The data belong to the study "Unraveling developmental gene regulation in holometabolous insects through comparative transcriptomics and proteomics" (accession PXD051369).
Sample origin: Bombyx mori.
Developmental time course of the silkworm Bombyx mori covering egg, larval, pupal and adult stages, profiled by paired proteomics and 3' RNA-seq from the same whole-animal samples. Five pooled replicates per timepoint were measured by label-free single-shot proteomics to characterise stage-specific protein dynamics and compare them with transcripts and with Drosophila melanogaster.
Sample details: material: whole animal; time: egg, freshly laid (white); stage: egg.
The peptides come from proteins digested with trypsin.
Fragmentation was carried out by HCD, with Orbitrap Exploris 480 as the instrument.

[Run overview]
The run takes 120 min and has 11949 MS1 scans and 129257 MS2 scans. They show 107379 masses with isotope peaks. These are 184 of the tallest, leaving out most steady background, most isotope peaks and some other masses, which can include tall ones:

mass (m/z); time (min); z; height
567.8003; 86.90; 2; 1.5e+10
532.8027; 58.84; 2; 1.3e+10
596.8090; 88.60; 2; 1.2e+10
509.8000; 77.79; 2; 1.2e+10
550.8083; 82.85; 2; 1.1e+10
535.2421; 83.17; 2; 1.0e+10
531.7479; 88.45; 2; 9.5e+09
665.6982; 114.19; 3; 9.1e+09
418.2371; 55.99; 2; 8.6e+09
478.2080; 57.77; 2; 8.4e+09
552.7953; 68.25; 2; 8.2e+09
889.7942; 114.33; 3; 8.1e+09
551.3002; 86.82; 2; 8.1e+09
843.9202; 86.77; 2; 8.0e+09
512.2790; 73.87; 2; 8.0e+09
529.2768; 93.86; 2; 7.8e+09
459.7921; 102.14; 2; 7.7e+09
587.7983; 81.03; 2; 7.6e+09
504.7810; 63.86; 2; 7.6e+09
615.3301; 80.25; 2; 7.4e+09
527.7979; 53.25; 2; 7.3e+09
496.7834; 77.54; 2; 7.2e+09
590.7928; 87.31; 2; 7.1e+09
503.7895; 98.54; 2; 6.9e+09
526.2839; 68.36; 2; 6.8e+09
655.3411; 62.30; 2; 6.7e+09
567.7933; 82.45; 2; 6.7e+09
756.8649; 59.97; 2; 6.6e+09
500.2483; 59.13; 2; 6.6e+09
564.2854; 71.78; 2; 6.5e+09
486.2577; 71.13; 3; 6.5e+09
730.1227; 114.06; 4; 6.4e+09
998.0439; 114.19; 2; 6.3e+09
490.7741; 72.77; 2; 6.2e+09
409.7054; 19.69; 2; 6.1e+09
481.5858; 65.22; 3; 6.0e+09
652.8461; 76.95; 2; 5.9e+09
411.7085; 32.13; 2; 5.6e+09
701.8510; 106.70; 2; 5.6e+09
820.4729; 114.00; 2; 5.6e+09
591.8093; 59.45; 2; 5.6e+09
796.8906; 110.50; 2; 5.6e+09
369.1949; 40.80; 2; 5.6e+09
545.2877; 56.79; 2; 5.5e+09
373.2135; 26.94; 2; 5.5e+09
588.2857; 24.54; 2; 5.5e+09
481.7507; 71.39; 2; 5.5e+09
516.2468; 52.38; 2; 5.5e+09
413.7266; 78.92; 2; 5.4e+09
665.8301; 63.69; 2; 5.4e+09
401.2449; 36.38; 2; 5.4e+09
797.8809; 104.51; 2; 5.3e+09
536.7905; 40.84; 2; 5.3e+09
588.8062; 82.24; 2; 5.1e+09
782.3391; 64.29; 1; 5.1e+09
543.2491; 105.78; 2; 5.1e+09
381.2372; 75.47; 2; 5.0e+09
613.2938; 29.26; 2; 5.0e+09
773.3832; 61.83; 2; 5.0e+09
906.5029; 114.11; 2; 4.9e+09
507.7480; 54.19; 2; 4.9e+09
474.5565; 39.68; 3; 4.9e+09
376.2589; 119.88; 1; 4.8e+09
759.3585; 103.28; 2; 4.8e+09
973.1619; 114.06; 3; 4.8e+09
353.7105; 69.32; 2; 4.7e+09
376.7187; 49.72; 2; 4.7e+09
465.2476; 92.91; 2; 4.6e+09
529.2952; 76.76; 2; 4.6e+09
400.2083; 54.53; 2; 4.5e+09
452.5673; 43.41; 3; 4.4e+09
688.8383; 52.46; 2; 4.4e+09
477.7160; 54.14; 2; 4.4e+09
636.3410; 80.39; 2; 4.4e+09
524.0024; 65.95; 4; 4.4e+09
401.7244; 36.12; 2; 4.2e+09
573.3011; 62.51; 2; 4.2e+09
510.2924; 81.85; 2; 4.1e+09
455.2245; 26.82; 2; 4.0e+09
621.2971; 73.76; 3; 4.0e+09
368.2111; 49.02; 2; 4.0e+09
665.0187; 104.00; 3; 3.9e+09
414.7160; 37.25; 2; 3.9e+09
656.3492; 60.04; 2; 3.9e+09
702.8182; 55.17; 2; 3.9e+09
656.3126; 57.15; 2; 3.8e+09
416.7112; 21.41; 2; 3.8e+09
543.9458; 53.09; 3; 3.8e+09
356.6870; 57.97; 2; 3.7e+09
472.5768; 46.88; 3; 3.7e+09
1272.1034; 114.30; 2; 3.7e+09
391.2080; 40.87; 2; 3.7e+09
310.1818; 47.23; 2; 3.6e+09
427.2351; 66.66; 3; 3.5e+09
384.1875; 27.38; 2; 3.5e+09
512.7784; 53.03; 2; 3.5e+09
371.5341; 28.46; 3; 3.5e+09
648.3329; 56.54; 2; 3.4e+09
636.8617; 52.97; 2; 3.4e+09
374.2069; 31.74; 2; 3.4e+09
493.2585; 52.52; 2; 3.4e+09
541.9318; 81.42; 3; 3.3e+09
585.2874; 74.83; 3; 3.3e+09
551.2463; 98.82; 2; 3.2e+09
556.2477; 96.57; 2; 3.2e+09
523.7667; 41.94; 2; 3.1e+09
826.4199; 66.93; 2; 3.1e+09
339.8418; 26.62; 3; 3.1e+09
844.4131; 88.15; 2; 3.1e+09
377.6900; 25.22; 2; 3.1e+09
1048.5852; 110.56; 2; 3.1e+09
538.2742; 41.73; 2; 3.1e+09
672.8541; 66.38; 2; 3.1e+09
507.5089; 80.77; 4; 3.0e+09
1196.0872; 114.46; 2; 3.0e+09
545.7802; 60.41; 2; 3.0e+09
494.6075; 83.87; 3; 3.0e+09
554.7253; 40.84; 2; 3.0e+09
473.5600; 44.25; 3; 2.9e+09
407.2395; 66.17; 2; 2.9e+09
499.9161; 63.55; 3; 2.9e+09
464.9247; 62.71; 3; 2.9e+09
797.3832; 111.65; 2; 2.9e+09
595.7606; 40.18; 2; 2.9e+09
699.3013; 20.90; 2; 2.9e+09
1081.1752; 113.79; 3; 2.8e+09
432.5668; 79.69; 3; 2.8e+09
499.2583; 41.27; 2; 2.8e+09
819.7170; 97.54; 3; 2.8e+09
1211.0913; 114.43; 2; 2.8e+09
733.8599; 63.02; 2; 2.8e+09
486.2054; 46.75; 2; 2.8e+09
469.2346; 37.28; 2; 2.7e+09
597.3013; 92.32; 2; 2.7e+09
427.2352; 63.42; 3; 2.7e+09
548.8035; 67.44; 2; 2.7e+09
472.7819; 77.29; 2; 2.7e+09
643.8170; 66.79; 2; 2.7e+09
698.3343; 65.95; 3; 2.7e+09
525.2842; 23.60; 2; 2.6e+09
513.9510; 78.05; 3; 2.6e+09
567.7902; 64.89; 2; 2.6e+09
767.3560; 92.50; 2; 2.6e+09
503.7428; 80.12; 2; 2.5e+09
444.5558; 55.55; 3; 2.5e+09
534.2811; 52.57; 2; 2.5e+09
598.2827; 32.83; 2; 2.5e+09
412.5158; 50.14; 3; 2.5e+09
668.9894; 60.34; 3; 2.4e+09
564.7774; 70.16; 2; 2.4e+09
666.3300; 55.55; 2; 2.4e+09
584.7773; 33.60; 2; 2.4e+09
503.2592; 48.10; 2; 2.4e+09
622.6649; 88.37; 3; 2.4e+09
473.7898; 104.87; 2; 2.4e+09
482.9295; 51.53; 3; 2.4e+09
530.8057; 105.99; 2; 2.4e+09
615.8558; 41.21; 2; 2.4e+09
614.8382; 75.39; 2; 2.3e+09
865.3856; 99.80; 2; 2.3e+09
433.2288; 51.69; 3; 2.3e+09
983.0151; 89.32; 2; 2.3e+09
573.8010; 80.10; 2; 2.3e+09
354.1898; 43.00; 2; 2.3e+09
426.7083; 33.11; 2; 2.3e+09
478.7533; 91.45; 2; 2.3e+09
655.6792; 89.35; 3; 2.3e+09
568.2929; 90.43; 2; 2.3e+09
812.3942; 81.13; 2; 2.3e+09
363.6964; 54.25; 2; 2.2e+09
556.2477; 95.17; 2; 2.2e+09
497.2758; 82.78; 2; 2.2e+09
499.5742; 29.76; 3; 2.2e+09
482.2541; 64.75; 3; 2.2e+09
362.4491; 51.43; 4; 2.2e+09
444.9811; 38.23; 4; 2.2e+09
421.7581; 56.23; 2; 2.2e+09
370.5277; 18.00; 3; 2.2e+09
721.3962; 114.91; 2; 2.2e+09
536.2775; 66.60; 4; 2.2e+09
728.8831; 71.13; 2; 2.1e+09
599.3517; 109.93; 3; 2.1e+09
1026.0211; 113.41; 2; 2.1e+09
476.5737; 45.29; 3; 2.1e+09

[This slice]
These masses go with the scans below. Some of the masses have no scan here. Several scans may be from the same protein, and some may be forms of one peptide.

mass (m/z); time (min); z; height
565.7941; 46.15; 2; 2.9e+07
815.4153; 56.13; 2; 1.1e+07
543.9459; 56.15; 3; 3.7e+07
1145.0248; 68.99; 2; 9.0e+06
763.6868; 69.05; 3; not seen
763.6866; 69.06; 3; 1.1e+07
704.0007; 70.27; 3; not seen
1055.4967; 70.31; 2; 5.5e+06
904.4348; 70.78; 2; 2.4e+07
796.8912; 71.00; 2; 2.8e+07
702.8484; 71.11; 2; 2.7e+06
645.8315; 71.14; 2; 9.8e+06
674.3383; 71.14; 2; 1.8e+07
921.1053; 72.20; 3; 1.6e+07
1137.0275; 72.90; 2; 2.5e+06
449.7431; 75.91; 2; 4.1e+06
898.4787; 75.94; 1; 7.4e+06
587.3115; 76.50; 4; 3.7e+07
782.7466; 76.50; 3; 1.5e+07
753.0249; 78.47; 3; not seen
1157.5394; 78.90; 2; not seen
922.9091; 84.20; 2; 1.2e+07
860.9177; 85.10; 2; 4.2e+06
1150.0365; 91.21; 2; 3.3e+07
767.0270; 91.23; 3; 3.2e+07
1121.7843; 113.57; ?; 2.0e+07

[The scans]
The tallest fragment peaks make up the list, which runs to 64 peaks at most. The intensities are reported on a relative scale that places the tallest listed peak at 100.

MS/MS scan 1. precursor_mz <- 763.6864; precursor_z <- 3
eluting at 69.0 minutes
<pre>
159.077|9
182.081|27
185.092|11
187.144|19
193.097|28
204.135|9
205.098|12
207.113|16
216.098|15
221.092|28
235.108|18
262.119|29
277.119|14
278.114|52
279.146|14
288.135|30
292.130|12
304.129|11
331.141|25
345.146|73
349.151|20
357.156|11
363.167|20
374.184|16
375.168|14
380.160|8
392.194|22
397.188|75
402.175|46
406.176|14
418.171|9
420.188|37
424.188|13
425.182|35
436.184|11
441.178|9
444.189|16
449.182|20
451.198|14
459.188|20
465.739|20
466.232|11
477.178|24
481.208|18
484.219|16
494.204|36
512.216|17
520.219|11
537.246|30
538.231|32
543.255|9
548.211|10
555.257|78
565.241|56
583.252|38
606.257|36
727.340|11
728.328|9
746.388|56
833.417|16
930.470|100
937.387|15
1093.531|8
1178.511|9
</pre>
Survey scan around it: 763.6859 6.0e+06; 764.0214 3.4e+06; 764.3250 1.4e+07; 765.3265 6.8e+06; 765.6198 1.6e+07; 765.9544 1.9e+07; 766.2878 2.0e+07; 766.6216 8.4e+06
ID: FSSQSQSTGGQTYPSPW(diox)QVGK, very weak
Protein: Vitellogenin (VG, Q27309), if the peptide is right
Fragment matches: 204.135 is y2; 207.113 is a2; 235.108 is b2; 304.129 is b3-H2O; 465.739 is y8²⁺; 746.388 is y6; 833.417 is y7; 930.470 is y8; 1093.531 is y9; 1178.511 is b12-H2O

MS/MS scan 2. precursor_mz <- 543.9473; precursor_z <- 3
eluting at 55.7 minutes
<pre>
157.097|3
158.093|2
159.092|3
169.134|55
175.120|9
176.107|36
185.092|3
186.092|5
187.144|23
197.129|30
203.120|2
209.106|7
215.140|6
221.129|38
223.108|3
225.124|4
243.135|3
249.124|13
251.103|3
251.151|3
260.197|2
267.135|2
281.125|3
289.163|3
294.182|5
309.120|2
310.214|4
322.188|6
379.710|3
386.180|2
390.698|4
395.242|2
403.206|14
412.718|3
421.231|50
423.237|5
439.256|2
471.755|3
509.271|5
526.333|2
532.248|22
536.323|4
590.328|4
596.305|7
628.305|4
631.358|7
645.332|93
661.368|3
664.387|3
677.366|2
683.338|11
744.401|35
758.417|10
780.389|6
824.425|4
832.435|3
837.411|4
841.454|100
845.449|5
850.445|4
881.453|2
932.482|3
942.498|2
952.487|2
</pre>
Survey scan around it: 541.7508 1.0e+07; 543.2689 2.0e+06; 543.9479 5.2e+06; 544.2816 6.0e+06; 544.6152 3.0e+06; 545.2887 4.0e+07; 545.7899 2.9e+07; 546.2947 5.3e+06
ID: TLAHLQEGPSSGSAFK, very strong
Protein: Vitellogenin (VG, Q27309)
Fragment matches: 187.144 is a2; 197.129 is b2-H2O; 215.140 is b2; 294.182 is y2; 390.698 is y8²⁺; 395.242 is a4; 423.237 is b4; 509.271 is y5; 536.323 is b5; 596.305 is y6; 683.338 is y7; 780.389 is y8; 832.435 is b8-H2O; 837.411 is y9; 850.445 is b8

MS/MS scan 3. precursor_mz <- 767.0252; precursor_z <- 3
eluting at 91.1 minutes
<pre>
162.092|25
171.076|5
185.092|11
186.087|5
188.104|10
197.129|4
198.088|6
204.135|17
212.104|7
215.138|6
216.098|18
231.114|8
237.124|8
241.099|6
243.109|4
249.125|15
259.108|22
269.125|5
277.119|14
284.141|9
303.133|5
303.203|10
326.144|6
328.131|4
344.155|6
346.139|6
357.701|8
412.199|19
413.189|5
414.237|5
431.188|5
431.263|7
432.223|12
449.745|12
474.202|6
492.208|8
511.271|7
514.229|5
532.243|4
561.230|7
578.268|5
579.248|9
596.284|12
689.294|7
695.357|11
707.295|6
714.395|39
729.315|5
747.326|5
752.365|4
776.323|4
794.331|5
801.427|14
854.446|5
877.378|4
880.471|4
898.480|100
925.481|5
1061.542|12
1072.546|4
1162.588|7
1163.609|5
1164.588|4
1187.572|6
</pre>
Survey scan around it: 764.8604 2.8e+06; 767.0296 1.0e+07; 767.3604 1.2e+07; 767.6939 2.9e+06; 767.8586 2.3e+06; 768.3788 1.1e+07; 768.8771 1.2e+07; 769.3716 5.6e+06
ID: (ac)-FSSQSQSTGGQTYPSPWQVGK, strong
Protein: Vitellogenin (VG, Q27309)
Fragment matches: 162.092 is a1; 185.092 is internal PS; 186.087 is internal GQ; 188.104 is internal SQ-CO; 198.088 is internal SQ-H2O; 204.135 is y2; 216.098 is internal SQ; 243.109 is internal GGQ; 249.125 is a2; 259.108 is b2-H2O; 277.119 is b2; 284.141 is internal PW; 303.203 is y3; 326.144 is internal QSQ-H2O; 344.155 is internal QSQ; 346.139 is b3-H2O; 357.701 is y6²⁺; 412.199 is internal PWQ; 414.237 is y4-NH3; 431.188 is internal SQSQ; 431.263 is y4; 449.745 is y8²⁺; 474.202 is b4-H2O; 492.208 is b4; 511.271 is internal PWQV; 561.230 is b5-H2O; 579.248 is b5; 596.284 is internal PSPWQ; 689.294 is b6-H2O; 695.357 is internal PSPWQV; 707.295 is b6; 714.395 is y6; 776.323 is b7-H2O; 794.331 is b7; 801.427 is y7; 877.378 is b8-H2O; 880.471 is y8-H2O; 898.480 is y8; 1061.542 is y9; 1162.588 is y10

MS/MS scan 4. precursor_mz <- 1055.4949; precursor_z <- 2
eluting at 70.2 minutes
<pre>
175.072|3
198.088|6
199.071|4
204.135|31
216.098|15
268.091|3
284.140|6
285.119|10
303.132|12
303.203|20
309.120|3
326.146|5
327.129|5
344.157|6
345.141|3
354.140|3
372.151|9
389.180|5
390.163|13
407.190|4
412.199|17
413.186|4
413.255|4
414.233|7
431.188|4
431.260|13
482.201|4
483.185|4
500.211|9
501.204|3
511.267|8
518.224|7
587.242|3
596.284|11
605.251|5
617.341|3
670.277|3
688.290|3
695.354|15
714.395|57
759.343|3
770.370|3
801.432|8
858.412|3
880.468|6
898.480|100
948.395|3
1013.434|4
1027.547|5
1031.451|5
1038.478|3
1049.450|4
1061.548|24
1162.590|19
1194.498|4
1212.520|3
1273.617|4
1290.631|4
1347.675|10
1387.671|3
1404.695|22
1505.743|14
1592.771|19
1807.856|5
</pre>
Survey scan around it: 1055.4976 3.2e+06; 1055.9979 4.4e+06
Against scan 3, this peptide measures about 189.08 Da lighter. Shared peaks include that scan's y2, y3, y4, y6, y7, y8, y9 and y10. Moved by the same mass: scan 3's b4 to 303.132 (b3 here), b5 to 390.163 (b4 here), b6 to 518.224 (b5 here), b7 to 605.251 (b6 here).
ID: SSQSQSTGGQTYPSPWQVGK, very strong
Protein: Vitellogenin (VG, Q27309)
Fragment matches: 175.072 is b2; 198.088 is internal SQ-H2O; 204.135 is y2; 216.098 is internal SQ; 284.140 is internal PW; 285.119 is b3-H2O; 303.132 is b3; 303.203 is y3; 326.146 is internal QSQ-H2O; 344.157 is internal QSQ; 372.151 is b4-H2O; 390.163 is b4; 412.199 is internal PWQ; 414.233 is y4-NH3; 431.188 is internal SQSQ; 431.260 is y4; 500.211 is b5-H2O; 511.267 is internal PWQV; 518.224 is b5; 587.242 is b6-H2O; 596.284 is internal PSPWQ; 605.251 is b6; 617.341 is y5; 688.290 is b7-H2O; 695.354 is internal PSPWQV; 714.395 is y6; 801.432 is y7; 880.468 is y8-H2O; 898.480 is y8; 948.395 is b10; 1031.451 is b11-H2O; 1049.450 is b11; 1061.548 is y9; 1162.590 is y10; 1194.498 is b12-H2O; 1212.520 is b12; 1273.617 is y11-NH3; 1290.631 is y11; 1347.675 is y12; 1387.671 is y13-NH3; 1404.695 is y13; 1505.743 is y14; 1592.771 is y15; 1807.856 is y17

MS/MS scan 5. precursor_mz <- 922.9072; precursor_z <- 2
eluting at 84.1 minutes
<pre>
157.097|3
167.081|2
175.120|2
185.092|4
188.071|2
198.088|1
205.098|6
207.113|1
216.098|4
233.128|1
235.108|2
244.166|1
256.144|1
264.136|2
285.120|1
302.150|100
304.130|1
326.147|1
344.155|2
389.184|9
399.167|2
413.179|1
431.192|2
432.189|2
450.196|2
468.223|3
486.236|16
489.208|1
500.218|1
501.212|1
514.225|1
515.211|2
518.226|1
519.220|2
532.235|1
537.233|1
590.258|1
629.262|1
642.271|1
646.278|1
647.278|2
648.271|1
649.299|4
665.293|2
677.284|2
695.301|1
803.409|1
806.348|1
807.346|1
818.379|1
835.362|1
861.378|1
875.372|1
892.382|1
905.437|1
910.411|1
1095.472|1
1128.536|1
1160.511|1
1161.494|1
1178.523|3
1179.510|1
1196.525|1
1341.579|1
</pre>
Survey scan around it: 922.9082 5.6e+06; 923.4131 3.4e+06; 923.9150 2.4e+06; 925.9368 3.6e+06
ID: FSSQSQSTGGQTYPSPW, very strong
Protein: Vitellogenin (VG, Q27309)
Fragment matches: 157.097 is internal PS-CO; 167.081 is internal PS-H2O; 185.092 is internal PS; 198.088 is internal SQ-H2O; 205.098 is y1; 207.113 is a2; 216.098 is internal SQ; 235.108 is b2; 302.150 is y2; 304.130 is b3-H2O; 326.147 is internal QSQ-H2O; 344.155 is internal QSQ; 389.184 is y3; 431.192 is internal SQSQ; 432.189 is b4-H2O; 450.196 is b4; 468.223 is y4-H2O; 486.236 is y4; 519.220 is b5-H2O; 537.233 is b5; 647.278 is b6-H2O; 649.299 is y5; 665.293 is b6; 835.362 is b8-H2O; 861.378 is y7-NH3; 892.382 is b9-H2O; 1095.472 is b11; 1196.525 is b12; 1341.579 is b13-H2O

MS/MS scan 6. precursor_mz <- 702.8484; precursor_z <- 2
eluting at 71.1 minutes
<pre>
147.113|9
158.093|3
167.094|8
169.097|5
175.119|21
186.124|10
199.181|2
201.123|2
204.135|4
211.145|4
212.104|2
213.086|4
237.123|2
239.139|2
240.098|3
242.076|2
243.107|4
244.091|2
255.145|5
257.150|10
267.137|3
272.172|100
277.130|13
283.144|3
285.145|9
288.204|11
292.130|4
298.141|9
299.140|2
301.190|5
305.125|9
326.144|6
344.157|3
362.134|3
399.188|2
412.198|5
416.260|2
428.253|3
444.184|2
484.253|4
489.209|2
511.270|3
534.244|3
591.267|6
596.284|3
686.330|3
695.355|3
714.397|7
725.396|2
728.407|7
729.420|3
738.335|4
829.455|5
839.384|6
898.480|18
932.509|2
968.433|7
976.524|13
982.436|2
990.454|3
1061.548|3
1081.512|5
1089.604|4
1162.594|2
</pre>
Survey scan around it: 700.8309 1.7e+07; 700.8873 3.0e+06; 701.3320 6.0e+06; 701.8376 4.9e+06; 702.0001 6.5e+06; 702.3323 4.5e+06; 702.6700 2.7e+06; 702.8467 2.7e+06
Against scan 4, this peptide measures about 705.29 Da lighter. Recurring here: scan 4's y2, y6, y8, y9 and y10. Shifted by that mass: scan 4's b10 to 243.107 (b3 here), b11 to 344.157 (b4 here).
ID: GGQTYPSPWQVGK, strong
Protein: Vitellogenin (VG, Q27309)
Fragment matches: 147.113 is y1; 186.124 is y2-H2O; 204.135 is y2; 243.107 is b3; 326.144 is b4-H2O; 344.157 is b4; 489.209 is b5-H2O; 714.397 is y6; 898.480 is y8; 1061.548 is y9; 1162.594 is y10

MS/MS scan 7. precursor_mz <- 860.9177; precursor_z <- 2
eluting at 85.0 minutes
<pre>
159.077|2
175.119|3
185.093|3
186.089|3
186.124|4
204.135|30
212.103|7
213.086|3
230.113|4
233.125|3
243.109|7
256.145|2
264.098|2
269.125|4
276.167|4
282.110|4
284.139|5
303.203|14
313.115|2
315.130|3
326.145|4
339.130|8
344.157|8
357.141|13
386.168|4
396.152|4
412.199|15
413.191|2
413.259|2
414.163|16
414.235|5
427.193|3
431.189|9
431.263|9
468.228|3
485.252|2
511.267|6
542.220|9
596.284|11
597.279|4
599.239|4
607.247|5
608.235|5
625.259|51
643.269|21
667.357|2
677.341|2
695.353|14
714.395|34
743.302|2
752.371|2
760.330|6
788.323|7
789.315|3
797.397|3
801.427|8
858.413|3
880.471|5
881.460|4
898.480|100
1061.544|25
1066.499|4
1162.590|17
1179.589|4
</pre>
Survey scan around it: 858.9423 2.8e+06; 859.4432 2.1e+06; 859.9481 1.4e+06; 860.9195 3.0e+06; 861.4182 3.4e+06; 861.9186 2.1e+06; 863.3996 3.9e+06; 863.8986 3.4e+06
Relative to scan 6, this peptide measures about 316.14 Da heavier. Recurring here: scan 6's y2, y6, y8, y9 and y10.
ID: QSTGGQTYPSPWQVGK, moderate or QTSGGQTYPSPWQVGK, very weak
Protein: Vitellogenin (VG, Q27309), if the peptide is right
Fragment matches, taking the likeliest candidate: 159.077 is internal TG; 185.093 is internal PS; 186.089 is internal GQ; 186.124 is y2-H2O; 204.135 is y2; 212.103 is internal QT-H2O; 230.113 is internal QT; 243.109 is internal GGQ; 256.145 is internal PW-CO; 284.139 is internal PW; 303.203 is y3; 344.157 is internal TGGQ; 357.141 is b4-NH3; 412.199 is internal PWQ; 414.163 is b5-NH3; 414.235 is y4-NH3; 431.189 is b5; 431.263 is y4; 468.228 is internal PSPW; 511.267 is internal PWQV; 542.220 is b6-NH3; 596.284 is internal PSPWQ; 643.269 is b7-NH3; 695.353 is internal PSPWQV; 714.395 is y6; 801.427 is y7; 880.471 is y8-H2O; 881.460 is y8-NH3; 898.480 is y8; 1061.544 is y9; 1162.590 is y10

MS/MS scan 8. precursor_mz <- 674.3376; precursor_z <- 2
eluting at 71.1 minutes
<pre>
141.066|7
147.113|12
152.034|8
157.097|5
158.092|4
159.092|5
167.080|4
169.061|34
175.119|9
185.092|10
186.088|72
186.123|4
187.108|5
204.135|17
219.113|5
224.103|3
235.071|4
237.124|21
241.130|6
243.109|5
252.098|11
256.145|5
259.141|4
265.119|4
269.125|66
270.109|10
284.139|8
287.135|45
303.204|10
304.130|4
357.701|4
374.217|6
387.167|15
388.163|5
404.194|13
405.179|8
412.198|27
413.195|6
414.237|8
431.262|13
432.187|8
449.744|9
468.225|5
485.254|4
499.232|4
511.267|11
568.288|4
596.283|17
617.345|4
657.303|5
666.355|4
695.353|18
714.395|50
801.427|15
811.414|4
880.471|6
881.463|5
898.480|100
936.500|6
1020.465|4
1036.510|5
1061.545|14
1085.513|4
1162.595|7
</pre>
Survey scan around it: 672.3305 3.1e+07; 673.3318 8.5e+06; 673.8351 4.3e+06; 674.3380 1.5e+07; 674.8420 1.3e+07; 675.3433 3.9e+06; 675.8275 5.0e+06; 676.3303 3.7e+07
Relative to scan 6, this peptide measures about 57.02 Da lighter. Shared peaks include scan 6's y1, y2, y6, y8, y9 and y10. Shifted by that mass: that scan's b3 to 186.088 (b2 here), b4 to 287.135 (b3 here).
ID: GQTYPSPWQVGK, very strong
Protein: Vitellogenin (VG, Q27309)
Fragment matches: 147.113 is y1; 157.097 is internal VG; 158.092 is a2; 159.092 is Imm-W; 167.080 is internal PS-H2O; 169.061 is b2-NH3; 185.092 is internal PS; 186.088 is b2; 186.123 is y2-H2O; 187.108 is y2-NH3; 204.135 is y2; 237.124 is internal TY-CO; 256.145 is internal PW-CO; 259.141 is a3; 265.119 is internal TY; 269.125 is b3-H2O; 270.109 is b3-NH3; 284.139 is internal PW; 287.135 is b3; 303.204 is y3; 357.701 is y6²⁺; 412.198 is internal PWQ; 414.237 is y4-NH3; 431.262 is y4; 432.187 is b4-H2O; 449.744 is y8²⁺; 468.225 is internal PSPW; 499.232 is internal SPWQ; 511.267 is internal PWQV; 568.288 is internal PWQVG; 596.283 is internal PSPWQ; 617.345 is y5; 695.353 is internal PSPWQV; 714.395 is y6; 801.427 is y7; 880.471 is y8-H2O; 898.480 is y8; 1061.545 is y9; 1162.595 is y10

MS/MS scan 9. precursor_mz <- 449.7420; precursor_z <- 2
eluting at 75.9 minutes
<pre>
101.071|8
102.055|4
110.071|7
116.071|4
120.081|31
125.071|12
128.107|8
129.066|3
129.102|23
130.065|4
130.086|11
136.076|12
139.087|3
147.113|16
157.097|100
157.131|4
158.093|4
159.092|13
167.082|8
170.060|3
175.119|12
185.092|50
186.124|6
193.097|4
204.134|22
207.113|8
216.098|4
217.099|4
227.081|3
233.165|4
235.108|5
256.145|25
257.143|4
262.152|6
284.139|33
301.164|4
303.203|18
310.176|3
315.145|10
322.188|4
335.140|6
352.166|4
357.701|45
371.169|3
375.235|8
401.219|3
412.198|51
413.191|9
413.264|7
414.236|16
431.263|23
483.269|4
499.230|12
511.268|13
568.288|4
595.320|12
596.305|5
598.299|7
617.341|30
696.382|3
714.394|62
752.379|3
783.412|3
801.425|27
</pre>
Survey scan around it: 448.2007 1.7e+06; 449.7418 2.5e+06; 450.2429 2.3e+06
Against scan 8, the neutral mass is about 449.19 Da lighter. Recurring here: that scan's y1, y2, y3, y4, y5, y6, y6²⁺ and y7.
ID: PSPWQVGK, very strong
Protein: Vitellogenin (VG, Q27309)
Fragment matches: 101.071 is Imm-Q; 129.102 is y1-H2O; 130.086 is y1-NH3; 147.113 is y1; 157.097 is a2; 159.092 is Imm-W; 167.082 is b2-H2O; 185.092 is b2; 186.124 is y2-H2O; 204.134 is y2; 256.145 is internal PW-CO; 284.139 is internal PW; 303.203 is y3; 315.145 is internal WQ; 357.701 is y6²⁺; 371.169 is internal SPW; 401.219 is y7²⁺; 412.198 is internal PWQ; 414.236 is y4-NH3; 431.263 is y4; 499.230 is internal SPWQ; 511.268 is internal PWQV; 568.288 is internal PWQVG; 617.341 is y5; 714.394 is y6; 752.379 is b7; 783.412 is y7-H2O; 801.425 is y7

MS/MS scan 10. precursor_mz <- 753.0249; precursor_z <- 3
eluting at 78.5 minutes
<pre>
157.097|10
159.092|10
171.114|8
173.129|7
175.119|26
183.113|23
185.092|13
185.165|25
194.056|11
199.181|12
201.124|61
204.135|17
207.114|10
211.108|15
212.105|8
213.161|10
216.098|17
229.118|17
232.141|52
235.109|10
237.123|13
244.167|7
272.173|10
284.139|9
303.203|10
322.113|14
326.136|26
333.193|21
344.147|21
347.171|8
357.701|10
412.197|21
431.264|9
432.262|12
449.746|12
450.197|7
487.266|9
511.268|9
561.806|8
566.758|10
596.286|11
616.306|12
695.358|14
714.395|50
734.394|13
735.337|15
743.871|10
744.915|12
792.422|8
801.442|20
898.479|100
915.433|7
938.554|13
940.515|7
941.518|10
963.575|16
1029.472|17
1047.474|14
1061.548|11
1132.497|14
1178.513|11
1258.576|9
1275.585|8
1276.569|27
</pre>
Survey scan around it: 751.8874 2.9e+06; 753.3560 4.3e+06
Relative to scan 3, this peptide measures about 42.00 Da lighter. Shared peaks include that scan's y2, y3, y4, y6, y6²⁺, y8, y8²⁺ and y9. Shifted by that mass: scan 3's b4 to 450.197.
ID: FSSQSQSTGGQTYPSPWQVGK, strong
Protein: Vitellogenin (VG, Q27309)
Fragment matches: 159.092 is Imm-W; 204.135 is y2; 207.114 is a2; 216.098 is internal TGG; 235.109 is b2; 303.203 is y3; 357.701 is y6²⁺; 412.197 is internal PWQ; 431.264 is y4; 449.746 is y8²⁺; 450.197 is b4; 511.268 is internal PWQV; 596.286 is internal PSPWQ; 714.395 is y6; 898.479 is y8; 1061.548 is y9; 1178.513 is b12-H2O

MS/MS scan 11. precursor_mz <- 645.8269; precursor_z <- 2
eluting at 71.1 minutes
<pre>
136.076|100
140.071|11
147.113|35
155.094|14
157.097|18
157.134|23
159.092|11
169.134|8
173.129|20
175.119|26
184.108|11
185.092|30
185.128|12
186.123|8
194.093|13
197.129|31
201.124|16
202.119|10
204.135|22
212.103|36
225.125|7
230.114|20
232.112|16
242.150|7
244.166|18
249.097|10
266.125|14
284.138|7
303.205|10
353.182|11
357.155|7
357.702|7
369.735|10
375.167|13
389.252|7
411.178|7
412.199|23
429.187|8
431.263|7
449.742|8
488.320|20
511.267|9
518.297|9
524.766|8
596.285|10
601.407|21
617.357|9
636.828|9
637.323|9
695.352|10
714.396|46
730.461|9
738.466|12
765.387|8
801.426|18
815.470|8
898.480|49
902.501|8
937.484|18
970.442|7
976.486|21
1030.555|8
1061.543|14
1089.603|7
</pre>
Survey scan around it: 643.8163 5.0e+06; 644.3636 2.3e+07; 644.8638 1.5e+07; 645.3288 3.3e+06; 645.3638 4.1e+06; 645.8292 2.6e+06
Compared with scan 8, this peptide measures about 57.02 Da lighter. The peaks in common include scan 8's y3, y4, y6, y6²⁺, y7, y8, y8²⁺ and y9. Moved by the same mass: scan 8's b3 to 230.114 (b2 here).
ID: QTYPSPWQVGK, very strong
Protein: Vitellogenin (VG, Q27309)
Fragment matches: 136.076 is Imm-Y; 147.113 is y1; 157.097 is internal VG; 159.092 is Imm-W; 185.092 is internal PS; 186.123 is y2-H2O; 202.119 is a2; 204.135 is y2; 212.103 is b2-H2O; 230.114 is b2; 284.138 is internal PW; 303.205 is y3; 357.702 is y6²⁺; 375.167 is b3-H2O; 412.199 is internal PWQ; 431.263 is y4; 449.742 is y8²⁺; 511.267 is internal PWQV; 596.285 is internal PSPWQ; 636.828 is p-H2O²⁺; 695.352 is internal PSPWQV; 714.396 is y6; 801.426 is y7; 898.480 is y8; 970.442 is b8-H2O; 1061.543 is y9

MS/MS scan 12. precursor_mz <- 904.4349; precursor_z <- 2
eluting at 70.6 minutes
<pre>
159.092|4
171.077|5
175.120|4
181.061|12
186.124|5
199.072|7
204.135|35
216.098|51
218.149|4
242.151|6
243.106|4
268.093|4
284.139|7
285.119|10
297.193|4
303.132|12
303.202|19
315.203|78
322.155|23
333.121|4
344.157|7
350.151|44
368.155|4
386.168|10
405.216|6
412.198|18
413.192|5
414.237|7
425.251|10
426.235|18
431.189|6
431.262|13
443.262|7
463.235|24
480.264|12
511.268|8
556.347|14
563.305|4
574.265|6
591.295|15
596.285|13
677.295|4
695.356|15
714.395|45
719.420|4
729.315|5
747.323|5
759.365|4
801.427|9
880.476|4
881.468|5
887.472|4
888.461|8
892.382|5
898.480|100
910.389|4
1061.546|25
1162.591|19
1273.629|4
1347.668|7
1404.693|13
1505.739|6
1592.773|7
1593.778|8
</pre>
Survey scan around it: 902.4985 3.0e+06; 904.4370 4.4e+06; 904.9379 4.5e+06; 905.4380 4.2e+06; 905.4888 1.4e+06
Against scan 4, the neutral mass is about 302.12 Da lighter. Recurring here: that scan's y7, y8, y9, y10, y12, y13, y14 and y15. Moved by the same mass: scan 4's b5 to 216.098 (b2 here), b6 to 303.132 (b3 here), b11 to 747.323 (b8 here), b12 to 910.389 (b9 here).
ID: SQSTGGQTYPSPWQVGK, very strong
Protein: Vitellogenin (VG, Q27309)
Fragment matches: 159.092 is Imm-W; 186.124 is y2-H2O; 199.072 is b2-NH3; 204.135 is y2; 216.098 is b2; 284.139 is internal PW; 285.119 is b3-H2O; 303.132 is b3; 303.202 is y3; 344.157 is internal TGGQ; 386.168 is b4-H2O; 412.198 is internal PWQ; 414.237 is y4-NH3; 431.262 is y4; 511.268 is internal PWQV; 596.285 is internal PSPWQ; 695.356 is internal PSPWQV; 714.395 is y6; 729.315 is b8-H2O; 747.323 is b8; 801.427 is y7; 880.476 is y8-H2O; 892.382 is b9-H2O; 898.480 is y8; 910.389 is b9; 1061.546 is y9; 1162.591 is y10; 1273.629 is y11-NH3; 1347.668 is y12; 1404.693 is y13; 1505.739 is y14; 1592.773 is y15; 1593.778 is y15 M+1

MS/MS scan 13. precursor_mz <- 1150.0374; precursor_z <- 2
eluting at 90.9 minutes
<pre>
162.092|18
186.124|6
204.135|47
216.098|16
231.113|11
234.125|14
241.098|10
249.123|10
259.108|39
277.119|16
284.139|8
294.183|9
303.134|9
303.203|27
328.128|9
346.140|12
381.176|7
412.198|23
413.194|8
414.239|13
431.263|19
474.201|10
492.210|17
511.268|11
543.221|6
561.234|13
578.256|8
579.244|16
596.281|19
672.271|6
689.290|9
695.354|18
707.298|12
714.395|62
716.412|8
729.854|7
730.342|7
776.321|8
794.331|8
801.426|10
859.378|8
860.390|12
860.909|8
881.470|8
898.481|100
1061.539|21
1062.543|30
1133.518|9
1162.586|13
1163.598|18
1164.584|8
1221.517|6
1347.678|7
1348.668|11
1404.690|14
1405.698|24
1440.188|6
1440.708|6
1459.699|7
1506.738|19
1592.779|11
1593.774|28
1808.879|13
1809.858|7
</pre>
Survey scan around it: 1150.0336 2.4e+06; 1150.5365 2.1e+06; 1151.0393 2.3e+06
The same neutral mass as scan 3, at another charge and at about the same time. Shared peaks include scan 3's y2, y3, y4, y6, y7, y8, y9 and y10.
ID: (ac)-FSSQSQSTGGQTYPSPWQVGK, strong
Protein: Vitellogenin (VG, Q27309)
Fragment matches: 162.092 is a1; 186.124 is y2-H2O; 204.135 is y2; 216.098 is internal SQ; 249.123 is a2; 259.108 is b2-H2O; 277.119 is b2; 284.139 is internal PW; 303.203 is y3; 346.140 is b3-H2O; 412.198 is internal PWQ; 414.239 is y4-NH3; 431.263 is y4; 474.201 is b4-H2O; 492.210 is b4; 511.268 is internal PWQV; 561.234 is b5-H2O; 579.244 is b5; 596.281 is internal PSPWQ; 689.290 is b6-H2O; 695.354 is internal PSPWQV; 707.298 is b6; 714.395 is y6; 776.321 is b7-H2O; 794.331 is b7; 801.426 is y7; 860.909 is y16²⁺; 898.481 is y8; 1061.539 is y9; 1162.586 is y10; 1163.598 is y10 M+1; 1221.517 is b12-NH3; 1347.678 is y12; 1404.690 is y13; 1592.779 is y15

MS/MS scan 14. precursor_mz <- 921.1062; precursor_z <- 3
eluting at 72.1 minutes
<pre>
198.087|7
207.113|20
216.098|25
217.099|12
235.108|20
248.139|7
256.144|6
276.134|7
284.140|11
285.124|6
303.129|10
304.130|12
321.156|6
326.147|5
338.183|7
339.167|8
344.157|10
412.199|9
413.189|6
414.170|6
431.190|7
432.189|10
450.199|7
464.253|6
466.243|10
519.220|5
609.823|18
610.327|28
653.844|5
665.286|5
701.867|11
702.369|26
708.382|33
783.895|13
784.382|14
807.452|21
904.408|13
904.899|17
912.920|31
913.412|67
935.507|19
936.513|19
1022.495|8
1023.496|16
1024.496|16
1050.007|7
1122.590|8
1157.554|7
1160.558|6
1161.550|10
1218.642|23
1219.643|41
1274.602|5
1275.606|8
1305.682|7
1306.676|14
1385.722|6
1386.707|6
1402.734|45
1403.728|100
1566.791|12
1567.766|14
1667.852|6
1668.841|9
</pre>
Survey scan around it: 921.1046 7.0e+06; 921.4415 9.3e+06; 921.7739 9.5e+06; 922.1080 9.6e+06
ID: FSSQSQSTGGQTYPSPWQVGK(cam)QYR, weak
Protein: Vitellogenin (VG, Q27309), if the peptide is right
Fragment matches: 198.087 is internal TGG-H2O; 207.113 is a2; 216.098 is internal TGG; 217.099 is b2-H2O; 235.108 is b2; 303.129 is internal SSQ; 304.130 is b3-H2O; 321.156 is y2-NH3; 326.147 is internal QSQ-H2O; 338.183 is y2; 344.157 is internal QSQ; 412.199 is internal PWQ; 431.190 is internal SQSQ; 432.189 is b4-H2O; 450.199 is b4; 466.243 is y3; 519.220 is b5-H2O; 609.823 is y9²⁺; 665.286 is b6; 701.867 is y11²⁺; 708.382 is y5; 807.452 is y6; 935.507 is y7; 936.513 is y7 M+1; 1218.642 is y9; 1305.682 is y10; 1402.734 is y11

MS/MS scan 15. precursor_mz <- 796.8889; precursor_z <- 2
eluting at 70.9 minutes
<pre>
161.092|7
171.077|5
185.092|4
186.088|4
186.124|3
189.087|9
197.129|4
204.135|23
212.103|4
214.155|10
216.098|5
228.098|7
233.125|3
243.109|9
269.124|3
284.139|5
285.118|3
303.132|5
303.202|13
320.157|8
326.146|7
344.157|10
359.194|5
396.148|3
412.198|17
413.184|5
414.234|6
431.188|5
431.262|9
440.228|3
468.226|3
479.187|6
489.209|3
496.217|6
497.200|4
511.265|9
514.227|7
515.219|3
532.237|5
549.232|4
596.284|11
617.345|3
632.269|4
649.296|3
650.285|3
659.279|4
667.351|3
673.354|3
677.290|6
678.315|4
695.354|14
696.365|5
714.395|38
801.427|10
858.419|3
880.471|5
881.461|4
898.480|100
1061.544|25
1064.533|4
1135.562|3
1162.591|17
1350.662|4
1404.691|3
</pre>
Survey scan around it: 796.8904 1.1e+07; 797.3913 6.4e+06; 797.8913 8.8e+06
Against scan 6, this peptide measures about 188.08 Da heavier. The peaks in common include that scan's y2, y6, y8, y9 and y10. Shifted by that mass: scan 6's b3 to 431.188 (b5 here), b4 to 532.237 (b6 here).
ID: STGGQTYPSPWQVGK, very strong
Protein: Vitellogenin (VG, Q27309)
Fragment matches: 161.092 is a2; 171.077 is b2-H2O; 185.092 is internal PS; 186.088 is internal GQ; 186.124 is y2-H2O; 189.087 is b2; 204.135 is y2; 216.098 is internal TGG; 228.098 is b3-H2O; 243.109 is internal GGQ; 284.139 is internal PW; 285.118 is b4-H2O; 303.132 is b4; 303.202 is y3; 344.157 is internal TGGQ; 412.198 is internal PWQ; 414.234 is y4-NH3; 431.188 is b5; 431.262 is y4; 468.226 is internal PSPW; 511.265 is internal PWQV; 514.227 is b6-H2O; 532.237 is b6; 596.284 is internal PSPWQ; 617.345 is y5; 677.290 is b7-H2O; 695.354 is internal PSPWQV; 714.395 is y6; 801.427 is y7; 880.471 is y8-H2O; 881.461 is y8-NH3; 898.480 is y8; 1061.544 is y9; 1162.591 is y10; 1404.691 is y13

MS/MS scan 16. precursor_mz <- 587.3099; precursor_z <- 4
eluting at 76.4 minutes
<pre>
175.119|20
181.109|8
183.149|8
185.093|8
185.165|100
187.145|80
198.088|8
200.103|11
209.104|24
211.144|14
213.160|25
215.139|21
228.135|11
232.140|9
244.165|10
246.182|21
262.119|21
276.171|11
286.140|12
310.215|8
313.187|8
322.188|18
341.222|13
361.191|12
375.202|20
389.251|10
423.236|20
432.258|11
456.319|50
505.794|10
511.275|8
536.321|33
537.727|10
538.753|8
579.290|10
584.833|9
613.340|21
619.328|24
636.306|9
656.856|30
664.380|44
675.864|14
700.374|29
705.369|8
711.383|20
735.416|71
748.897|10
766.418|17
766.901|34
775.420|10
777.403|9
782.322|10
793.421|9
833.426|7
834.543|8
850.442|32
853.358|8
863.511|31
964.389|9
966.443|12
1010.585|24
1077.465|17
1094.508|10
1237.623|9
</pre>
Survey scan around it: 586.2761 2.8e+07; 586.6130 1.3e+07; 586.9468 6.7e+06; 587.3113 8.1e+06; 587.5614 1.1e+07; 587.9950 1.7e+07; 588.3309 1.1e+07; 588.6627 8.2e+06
Compared with scan 2, this peptide measures about 716.39 Da heavier. Recurring here: scan 2's b2, b4, b5 and b8. Moved by the same mass, divided by the ion's charge: scan 2's y2 to 1010.585 (y8 here), y8²⁺ to 748.897 (y14²⁺ here).
ID: TLAHLQEGPSSGSAFKAQFTIR, very strong
Protein: Vitellogenin (VG, Q27309)
Fragment matches: 175.119 is y1; 181.109 is internal AH-CO; 185.093 is internal PS; 187.145 is a2; 200.103 is internal AQ; 209.104 is internal AH; 215.139 is b2; 276.171 is internal FK; 322.188 is internal LAH; 389.251 is y3; 423.236 is b4; 432.258 is y7²⁺; 505.794 is y8²⁺; 536.321 is b5; 584.833 is y10²⁺; 613.340 is y11²⁺; 656.856 is y12²⁺; 664.380 is b6; 700.374 is y13²⁺; 735.416 is y6; 748.897 is y14²⁺; 777.403 is y15²⁺; 793.421 is b7; 850.442 is b8; 863.511 is y7; 1010.585 is y8

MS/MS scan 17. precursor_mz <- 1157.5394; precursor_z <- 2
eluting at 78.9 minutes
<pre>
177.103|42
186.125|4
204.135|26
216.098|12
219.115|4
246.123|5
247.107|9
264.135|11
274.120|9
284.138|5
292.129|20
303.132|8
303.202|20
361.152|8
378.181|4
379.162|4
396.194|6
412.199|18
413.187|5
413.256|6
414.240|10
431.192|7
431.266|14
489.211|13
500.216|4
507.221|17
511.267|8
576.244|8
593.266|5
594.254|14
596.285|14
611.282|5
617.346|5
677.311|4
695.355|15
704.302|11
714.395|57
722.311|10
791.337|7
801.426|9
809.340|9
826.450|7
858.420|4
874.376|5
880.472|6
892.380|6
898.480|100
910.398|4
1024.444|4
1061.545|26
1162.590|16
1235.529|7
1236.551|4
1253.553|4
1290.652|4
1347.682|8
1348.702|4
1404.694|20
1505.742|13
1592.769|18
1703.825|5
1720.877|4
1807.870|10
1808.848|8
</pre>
Against scan 10, the neutral mass is about 57.01 Da heavier. Recurring here: scan 10's y2, y3, y4, y6, y8 and y9. Moved by the same mass: scan 10's b4 to 507.221.
ID: (cam)-FSSQSQSTGGQTYPSPWQVGK, moderate
Protein: Vitellogenin (VG, Q27309), if the peptide is right
Fragment matches: 177.103 is a1; 186.125 is y2-H2O; 204.135 is y2; 216.098 is internal SQ; 264.135 is a2; 274.120 is b2-H2O; 284.138 is internal PW; 292.129 is b2; 303.132 is internal SSQ; 303.202 is y3; 361.152 is b3-H2O; 379.162 is b3; 412.199 is internal PWQ; 414.240 is y4-NH3; 431.192 is internal SQSQ; 431.266 is y4; 489.211 is b4-H2O; 507.221 is b4; 511.267 is internal PWQV; 576.244 is b5-H2O; 594.254 is b5; 596.285 is internal PSPWQ; 617.346 is y5; 695.355 is internal PSPWQV; 704.302 is b6-H2O; 714.395 is y6; 722.311 is b6; 791.337 is b7-H2O; 801.426 is y7; 809.340 is b7; 880.472 is y8-H2O; 892.380 is b8-H2O; 898.480 is y8; 910.398 is b8; 1024.444 is b10; 1061.545 is y9; 1162.590 is y10; 1235.529 is b12-H2O; 1253.553 is b12; 1290.652 is y11; 1347.682 is y12; 1404.694 is y13; 1505.742 is y14; 1592.769 is y15; 1807.870 is y17

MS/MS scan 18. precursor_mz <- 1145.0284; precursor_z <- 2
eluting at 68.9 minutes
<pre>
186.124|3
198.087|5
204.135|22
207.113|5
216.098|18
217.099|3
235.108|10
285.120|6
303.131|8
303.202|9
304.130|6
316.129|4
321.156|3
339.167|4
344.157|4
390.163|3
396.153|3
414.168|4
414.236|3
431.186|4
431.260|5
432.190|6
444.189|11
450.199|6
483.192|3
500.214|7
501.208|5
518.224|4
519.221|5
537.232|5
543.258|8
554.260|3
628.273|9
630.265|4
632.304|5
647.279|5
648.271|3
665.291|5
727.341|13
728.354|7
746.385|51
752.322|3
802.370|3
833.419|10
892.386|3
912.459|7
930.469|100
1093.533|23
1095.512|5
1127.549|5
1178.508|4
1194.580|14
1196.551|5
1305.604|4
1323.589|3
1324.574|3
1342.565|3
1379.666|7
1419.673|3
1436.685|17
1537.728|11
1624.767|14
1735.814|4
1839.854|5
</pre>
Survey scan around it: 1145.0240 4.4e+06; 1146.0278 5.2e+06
Against scan 10, this peptide measures about 31.99 Da heavier. Shared peaks include scan 10's b2, b4, y2, y3 and y4. Shifted by that mass: scan 10's y6 to 746.385, y8 to 930.469, y9 to 1093.533.
ID: FSSQSQSTGGQTYPSPW(diox)QVGK, strong
Protein: Vitellogenin (VG, Q27309)
Fragment matches: 186.124 is y2-H2O; 198.087 is internal SQ-H2O; 204.135 is y2; 207.113 is a2; 216.098 is internal SQ; 217.099 is b2-H2O; 235.108 is b2; 285.120 is internal SSQ-H2O; 303.131 is internal SSQ; 303.202 is y3; 304.130 is b3-H2O; 316.129 is internal PW(diox); 344.157 is internal QSQ; 390.163 is internal SSQS; 414.236 is y4-NH3; 431.186 is internal SQSQ; 431.260 is y4; 432.190 is b4-H2O; 444.189 is internal PW(diox)Q; 450.199 is b4; 500.214 is internal PSPW(diox); 519.221 is b5-H2O; 537.232 is b5; 543.258 is internal PW(diox)QV; 628.273 is internal PSPW(diox)Q; 632.304 is y5-NH3; 647.279 is b6-H2O; 665.291 is b6; 727.341 is internal PSPW(diox)QV; 746.385 is y6; 752.322 is b7; 833.419 is y7; 892.386 is b9-H2O; 912.459 is y8-H2O; 930.469 is y8; 1093.533 is y9; 1178.508 is b12-H2O; 1194.580 is y10; 1305.604 is y11-NH3; 1342.565 is b13-NH3; 1379.666 is y12; 1436.685 is y13; 1537.728 is y14; 1624.767 is y15; 1839.854 is y17

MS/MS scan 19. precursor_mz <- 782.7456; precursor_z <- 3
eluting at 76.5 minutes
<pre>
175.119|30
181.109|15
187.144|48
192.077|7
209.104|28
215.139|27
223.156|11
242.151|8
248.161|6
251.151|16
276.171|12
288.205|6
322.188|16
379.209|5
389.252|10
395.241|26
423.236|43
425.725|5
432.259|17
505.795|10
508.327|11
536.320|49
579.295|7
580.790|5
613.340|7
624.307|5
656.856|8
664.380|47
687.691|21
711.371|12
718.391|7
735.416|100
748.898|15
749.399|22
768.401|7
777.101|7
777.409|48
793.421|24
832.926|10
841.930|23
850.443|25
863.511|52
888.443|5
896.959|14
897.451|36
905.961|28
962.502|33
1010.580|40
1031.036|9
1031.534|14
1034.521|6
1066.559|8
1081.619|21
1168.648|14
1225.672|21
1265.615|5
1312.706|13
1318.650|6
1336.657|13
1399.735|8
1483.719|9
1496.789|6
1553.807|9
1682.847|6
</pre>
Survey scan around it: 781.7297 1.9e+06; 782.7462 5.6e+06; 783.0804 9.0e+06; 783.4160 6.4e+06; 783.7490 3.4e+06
The same neutral mass as scan 16, in a different charge state and at about the same time. Shared peaks include that scan's y7, y7²⁺, y8, y8²⁺, y11²⁺, y12²⁺, y14²⁺ and y15²⁺.
ID: TLAHLQEGPSSGSAFKAQFTIR, very strong
Protein: Vitellogenin (VG, Q27309)
Fragment matches: 175.119 is y1; 181.109 is internal AH-CO; 187.144 is a2; 209.104 is internal AH; 215.139 is b2; 223.156 is internal HL-CO; 242.151 is internal LQ; 251.151 is internal HL; 276.171 is internal FK; 288.205 is y2; 322.188 is internal LAH; 379.209 is internal HLQ; 389.252 is y3; 395.241 is a4; 423.236 is b4; 425.725 is b8²⁺; 432.259 is y7²⁺; 505.795 is y8²⁺; 508.327 is a5; 536.320 is b5; 580.790 is b12-H2O²⁺; 613.340 is y11²⁺; 624.307 is b13-H2O²⁺; 656.856 is y12²⁺; 664.380 is b6; 687.691 is y19³⁺; 711.371 is y20³⁺; 718.391 is y6-NH3; 735.416 is y6; 748.898 is y14²⁺; 749.399 is y14²⁺ M+1; 768.401 is y15-H2O²⁺; 777.409 is y15²⁺; 793.421 is b7; 832.926 is b17-H2O²⁺; 841.930 is b17²⁺; 850.443 is b8; 863.511 is y7; 896.959 is b18-H2O²⁺; 897.451 is b18-NH3²⁺; 905.961 is b18²⁺; 962.502 is y18²⁺; 1010.580 is y8; 1031.036 is y19²⁺; 1031.534 is y19²⁺ M+1; 1034.521 is b10; 1066.559 is y20²⁺; 1081.619 is y9; 1168.648 is y10; 1225.672 is y11; 1265.615 is b13; 1312.706 is y12; 1318.650 is b14-H2O; 1336.657 is b14; 1399.735 is y13; 1483.719 is b15; 1496.789 is y14; 1553.807 is y15; 1682.847 is b17

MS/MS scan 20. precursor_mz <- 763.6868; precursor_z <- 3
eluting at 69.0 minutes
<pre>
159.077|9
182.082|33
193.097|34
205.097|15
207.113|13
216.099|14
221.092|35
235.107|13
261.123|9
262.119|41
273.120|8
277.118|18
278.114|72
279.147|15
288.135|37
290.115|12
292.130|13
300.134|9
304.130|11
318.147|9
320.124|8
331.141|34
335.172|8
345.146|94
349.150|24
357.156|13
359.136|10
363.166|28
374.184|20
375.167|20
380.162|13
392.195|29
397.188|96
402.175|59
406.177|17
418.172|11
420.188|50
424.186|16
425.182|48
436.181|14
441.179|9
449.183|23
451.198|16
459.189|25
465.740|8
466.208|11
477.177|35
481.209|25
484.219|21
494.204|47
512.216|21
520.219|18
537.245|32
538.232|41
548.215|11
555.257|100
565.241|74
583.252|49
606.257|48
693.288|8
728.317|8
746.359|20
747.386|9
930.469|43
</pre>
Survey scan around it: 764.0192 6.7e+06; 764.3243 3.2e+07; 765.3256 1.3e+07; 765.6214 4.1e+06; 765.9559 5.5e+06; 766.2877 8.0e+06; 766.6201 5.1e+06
ID: none found

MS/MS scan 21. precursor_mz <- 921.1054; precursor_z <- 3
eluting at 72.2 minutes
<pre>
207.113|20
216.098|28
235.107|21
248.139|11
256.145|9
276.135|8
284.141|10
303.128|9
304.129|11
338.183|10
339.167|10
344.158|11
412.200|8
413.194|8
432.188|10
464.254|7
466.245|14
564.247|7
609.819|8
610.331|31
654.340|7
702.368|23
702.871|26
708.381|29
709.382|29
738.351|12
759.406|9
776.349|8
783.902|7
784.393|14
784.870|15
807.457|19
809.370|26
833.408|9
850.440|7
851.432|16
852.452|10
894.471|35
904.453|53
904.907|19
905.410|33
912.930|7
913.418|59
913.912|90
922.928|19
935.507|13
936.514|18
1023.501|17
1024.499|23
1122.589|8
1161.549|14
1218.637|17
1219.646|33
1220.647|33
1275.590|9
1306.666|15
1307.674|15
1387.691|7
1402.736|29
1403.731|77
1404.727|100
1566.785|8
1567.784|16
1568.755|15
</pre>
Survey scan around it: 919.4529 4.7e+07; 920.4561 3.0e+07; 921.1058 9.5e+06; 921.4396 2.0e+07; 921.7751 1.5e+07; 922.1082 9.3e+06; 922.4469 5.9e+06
ID: FSSQSQSTGGQTYPSPWQVGK(cam)QYR, weak
Protein: Vitellogenin (VG, Q27309), if the peptide is right
Fragment matches: 207.113 is a2; 235.107 is b2; 304.129 is b3-H2O; 338.183 is y2; 432.188 is b4-H2O; 466.245 is y3; 609.819 is y9²⁺; 708.381 is y5; 807.457 is y6; 935.507 is y7; 1218.637 is y9; 1402.736 is y11

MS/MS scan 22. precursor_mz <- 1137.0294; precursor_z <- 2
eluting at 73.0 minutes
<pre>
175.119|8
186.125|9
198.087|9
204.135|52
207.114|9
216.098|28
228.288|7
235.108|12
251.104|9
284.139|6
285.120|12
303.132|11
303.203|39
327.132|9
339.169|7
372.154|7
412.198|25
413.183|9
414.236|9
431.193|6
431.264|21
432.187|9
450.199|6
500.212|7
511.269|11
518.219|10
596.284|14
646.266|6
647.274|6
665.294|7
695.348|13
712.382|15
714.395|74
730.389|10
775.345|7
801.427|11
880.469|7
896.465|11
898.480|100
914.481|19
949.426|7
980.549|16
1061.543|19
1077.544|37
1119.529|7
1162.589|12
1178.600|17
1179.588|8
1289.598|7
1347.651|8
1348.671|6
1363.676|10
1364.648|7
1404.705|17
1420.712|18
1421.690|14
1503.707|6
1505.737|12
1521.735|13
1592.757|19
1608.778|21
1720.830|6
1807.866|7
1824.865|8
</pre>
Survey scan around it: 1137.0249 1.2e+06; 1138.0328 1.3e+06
ID: FSSQSQSTGGQTYP(ox)SPWQVGK, very weak or FSSQSQSTGGQTYPSPW(ox)QVGK, very weak
Protein: Vitellogenin (VG, Q27309), if the peptide is right
Fragment matches, taking the likeliest candidate: 186.125 is y2-H2O; 198.087 is internal SQ-H2O; 204.135 is y2; 207.114 is a2; 216.098 is internal SQ; 235.108 is b2; 284.139 is internal PW; 285.120 is internal SSQ-H2O; 303.132 is internal SSQ; 303.203 is y3; 412.198 is internal PWQ; 414.236 is y4-NH3; 431.193 is internal SQSQ; 431.264 is y4; 432.187 is b4-H2O; 450.199 is b4; 511.269 is internal PWQV; 647.274 is b6-H2O; 665.294 is b6; 714.395 is y6; 801.427 is y7; 896.465 is y8-H2O; 914.481 is y8; 1077.544 is y9; 1178.600 is y10; 1289.598 is y11-NH3; 1363.676 is y12; 1420.712 is y13; 1503.707 is y14-H2O; 1521.735 is y14; 1608.778 is y15

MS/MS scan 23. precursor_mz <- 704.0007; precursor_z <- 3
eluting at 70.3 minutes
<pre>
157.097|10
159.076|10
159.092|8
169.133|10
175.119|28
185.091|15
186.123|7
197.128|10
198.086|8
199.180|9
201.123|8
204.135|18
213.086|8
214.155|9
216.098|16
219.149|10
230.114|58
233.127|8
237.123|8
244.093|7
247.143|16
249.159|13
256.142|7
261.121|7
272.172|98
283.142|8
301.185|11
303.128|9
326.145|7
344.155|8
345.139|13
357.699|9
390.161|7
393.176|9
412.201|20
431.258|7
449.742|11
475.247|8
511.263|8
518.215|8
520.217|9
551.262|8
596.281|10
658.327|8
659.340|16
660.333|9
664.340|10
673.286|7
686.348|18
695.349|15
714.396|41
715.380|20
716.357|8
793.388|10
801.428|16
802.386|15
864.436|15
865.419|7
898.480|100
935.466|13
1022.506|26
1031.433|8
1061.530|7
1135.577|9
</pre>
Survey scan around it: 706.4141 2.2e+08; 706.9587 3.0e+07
The same neutral mass as scan 4, in a different charge state and at about the same time. Shared peaks include that scan's b4, b5, y2, y4, y6, y7, y8 and y9.
ID: SSQSQSTGGQTYPSPWQVGK, strong
Protein: Vitellogenin (VG, Q27309)
Fragment matches: 159.092 is Imm-W; 186.123 is y2-H2O; 198.086 is internal TGG-H2O; 204.135 is y2; 216.098 is internal TGG; 303.128 is b3; 326.145 is internal QSQ-H2O; 344.155 is internal QSQ; 357.699 is y6²⁺; 390.161 is b4; 393.176 is internal QTY; 431.258 is y4; 449.742 is y8²⁺; 511.263 is internal PWQV; 518.215 is b5; 596.281 is internal PSPWQ; 695.349 is internal PSPWQV; 714.396 is y6; 801.428 is y7; 898.480 is y8; 1031.433 is b11-H2O; 1061.530 is y9

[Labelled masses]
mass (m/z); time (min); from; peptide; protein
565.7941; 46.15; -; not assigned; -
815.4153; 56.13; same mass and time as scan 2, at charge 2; TLAHLQEGPSSGSAFK; VG
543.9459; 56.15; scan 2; TLAHLQEGPSSGSAFK; VG
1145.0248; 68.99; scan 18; FSSQSQSTGGQTYPSPW(diox)QVGK; VG
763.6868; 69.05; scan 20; not assigned; -
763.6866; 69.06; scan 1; FSSQSQSTGGQTYPSPW(diox)QVGK (only a guess); VG, if the peptide is right
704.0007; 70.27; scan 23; SSQSQSTGGQTYPSPWQVGK; VG
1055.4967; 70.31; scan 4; SSQSQSTGGQTYPSPWQVGK; VG
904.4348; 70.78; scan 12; SQSTGGQTYPSPWQVGK; VG
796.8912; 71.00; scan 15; STGGQTYPSPWQVGK; VG
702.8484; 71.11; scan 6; GGQTYPSPWQVGK; VG
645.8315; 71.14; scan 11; QTYPSPWQVGK; VG
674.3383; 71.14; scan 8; GQTYPSPWQVGK; VG
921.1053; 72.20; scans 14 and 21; FSSQSQSTGGQTYPSPWQVGK(cam)QYR (only a guess); VG, if the peptide is right
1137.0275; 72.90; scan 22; FSSQSQSTGGQTYP(ox)SPWQVGK (only a guess); VG, if the peptide is right
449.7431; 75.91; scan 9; PSPWQVGK; VG
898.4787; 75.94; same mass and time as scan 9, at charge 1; PSPWQVGK; VG
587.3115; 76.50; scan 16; TLAHLQEGPSSGSAFKAQFTIR; VG
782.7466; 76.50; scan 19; TLAHLQEGPSSGSAFKAQFTIR; VG
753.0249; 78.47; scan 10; FSSQSQSTGGQTYPSPWQVGK; VG
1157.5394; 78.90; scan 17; (cam)-FSSQSQSTGGQTYPSPWQVGK (uncertain); VG, if the peptide is right
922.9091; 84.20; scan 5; FSSQSQSTGGQTYPSPW; VG
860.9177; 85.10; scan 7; QSTGGQTYPSPWQVGK (uncertain); VG, if the peptide is right
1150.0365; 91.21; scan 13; (ac)-FSSQSQSTGGQTYPSPWQVGK; VG
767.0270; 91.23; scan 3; (ac)-FSSQSQSTGGQTYPSPWQVGK; VG
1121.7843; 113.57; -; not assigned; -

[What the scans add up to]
- Scans 2, 3, 4, 5, 6, 8, 9, 10, 11, 12, 13, 15, 16, 18, 19 and 23: 11 peptides of Vitellogenin (VG, Q27309). These scans cover residues 18-38 and 48-69 of its 1782 residues. Scans 1, 7, 14, 17, 21 and 22 may belong here too.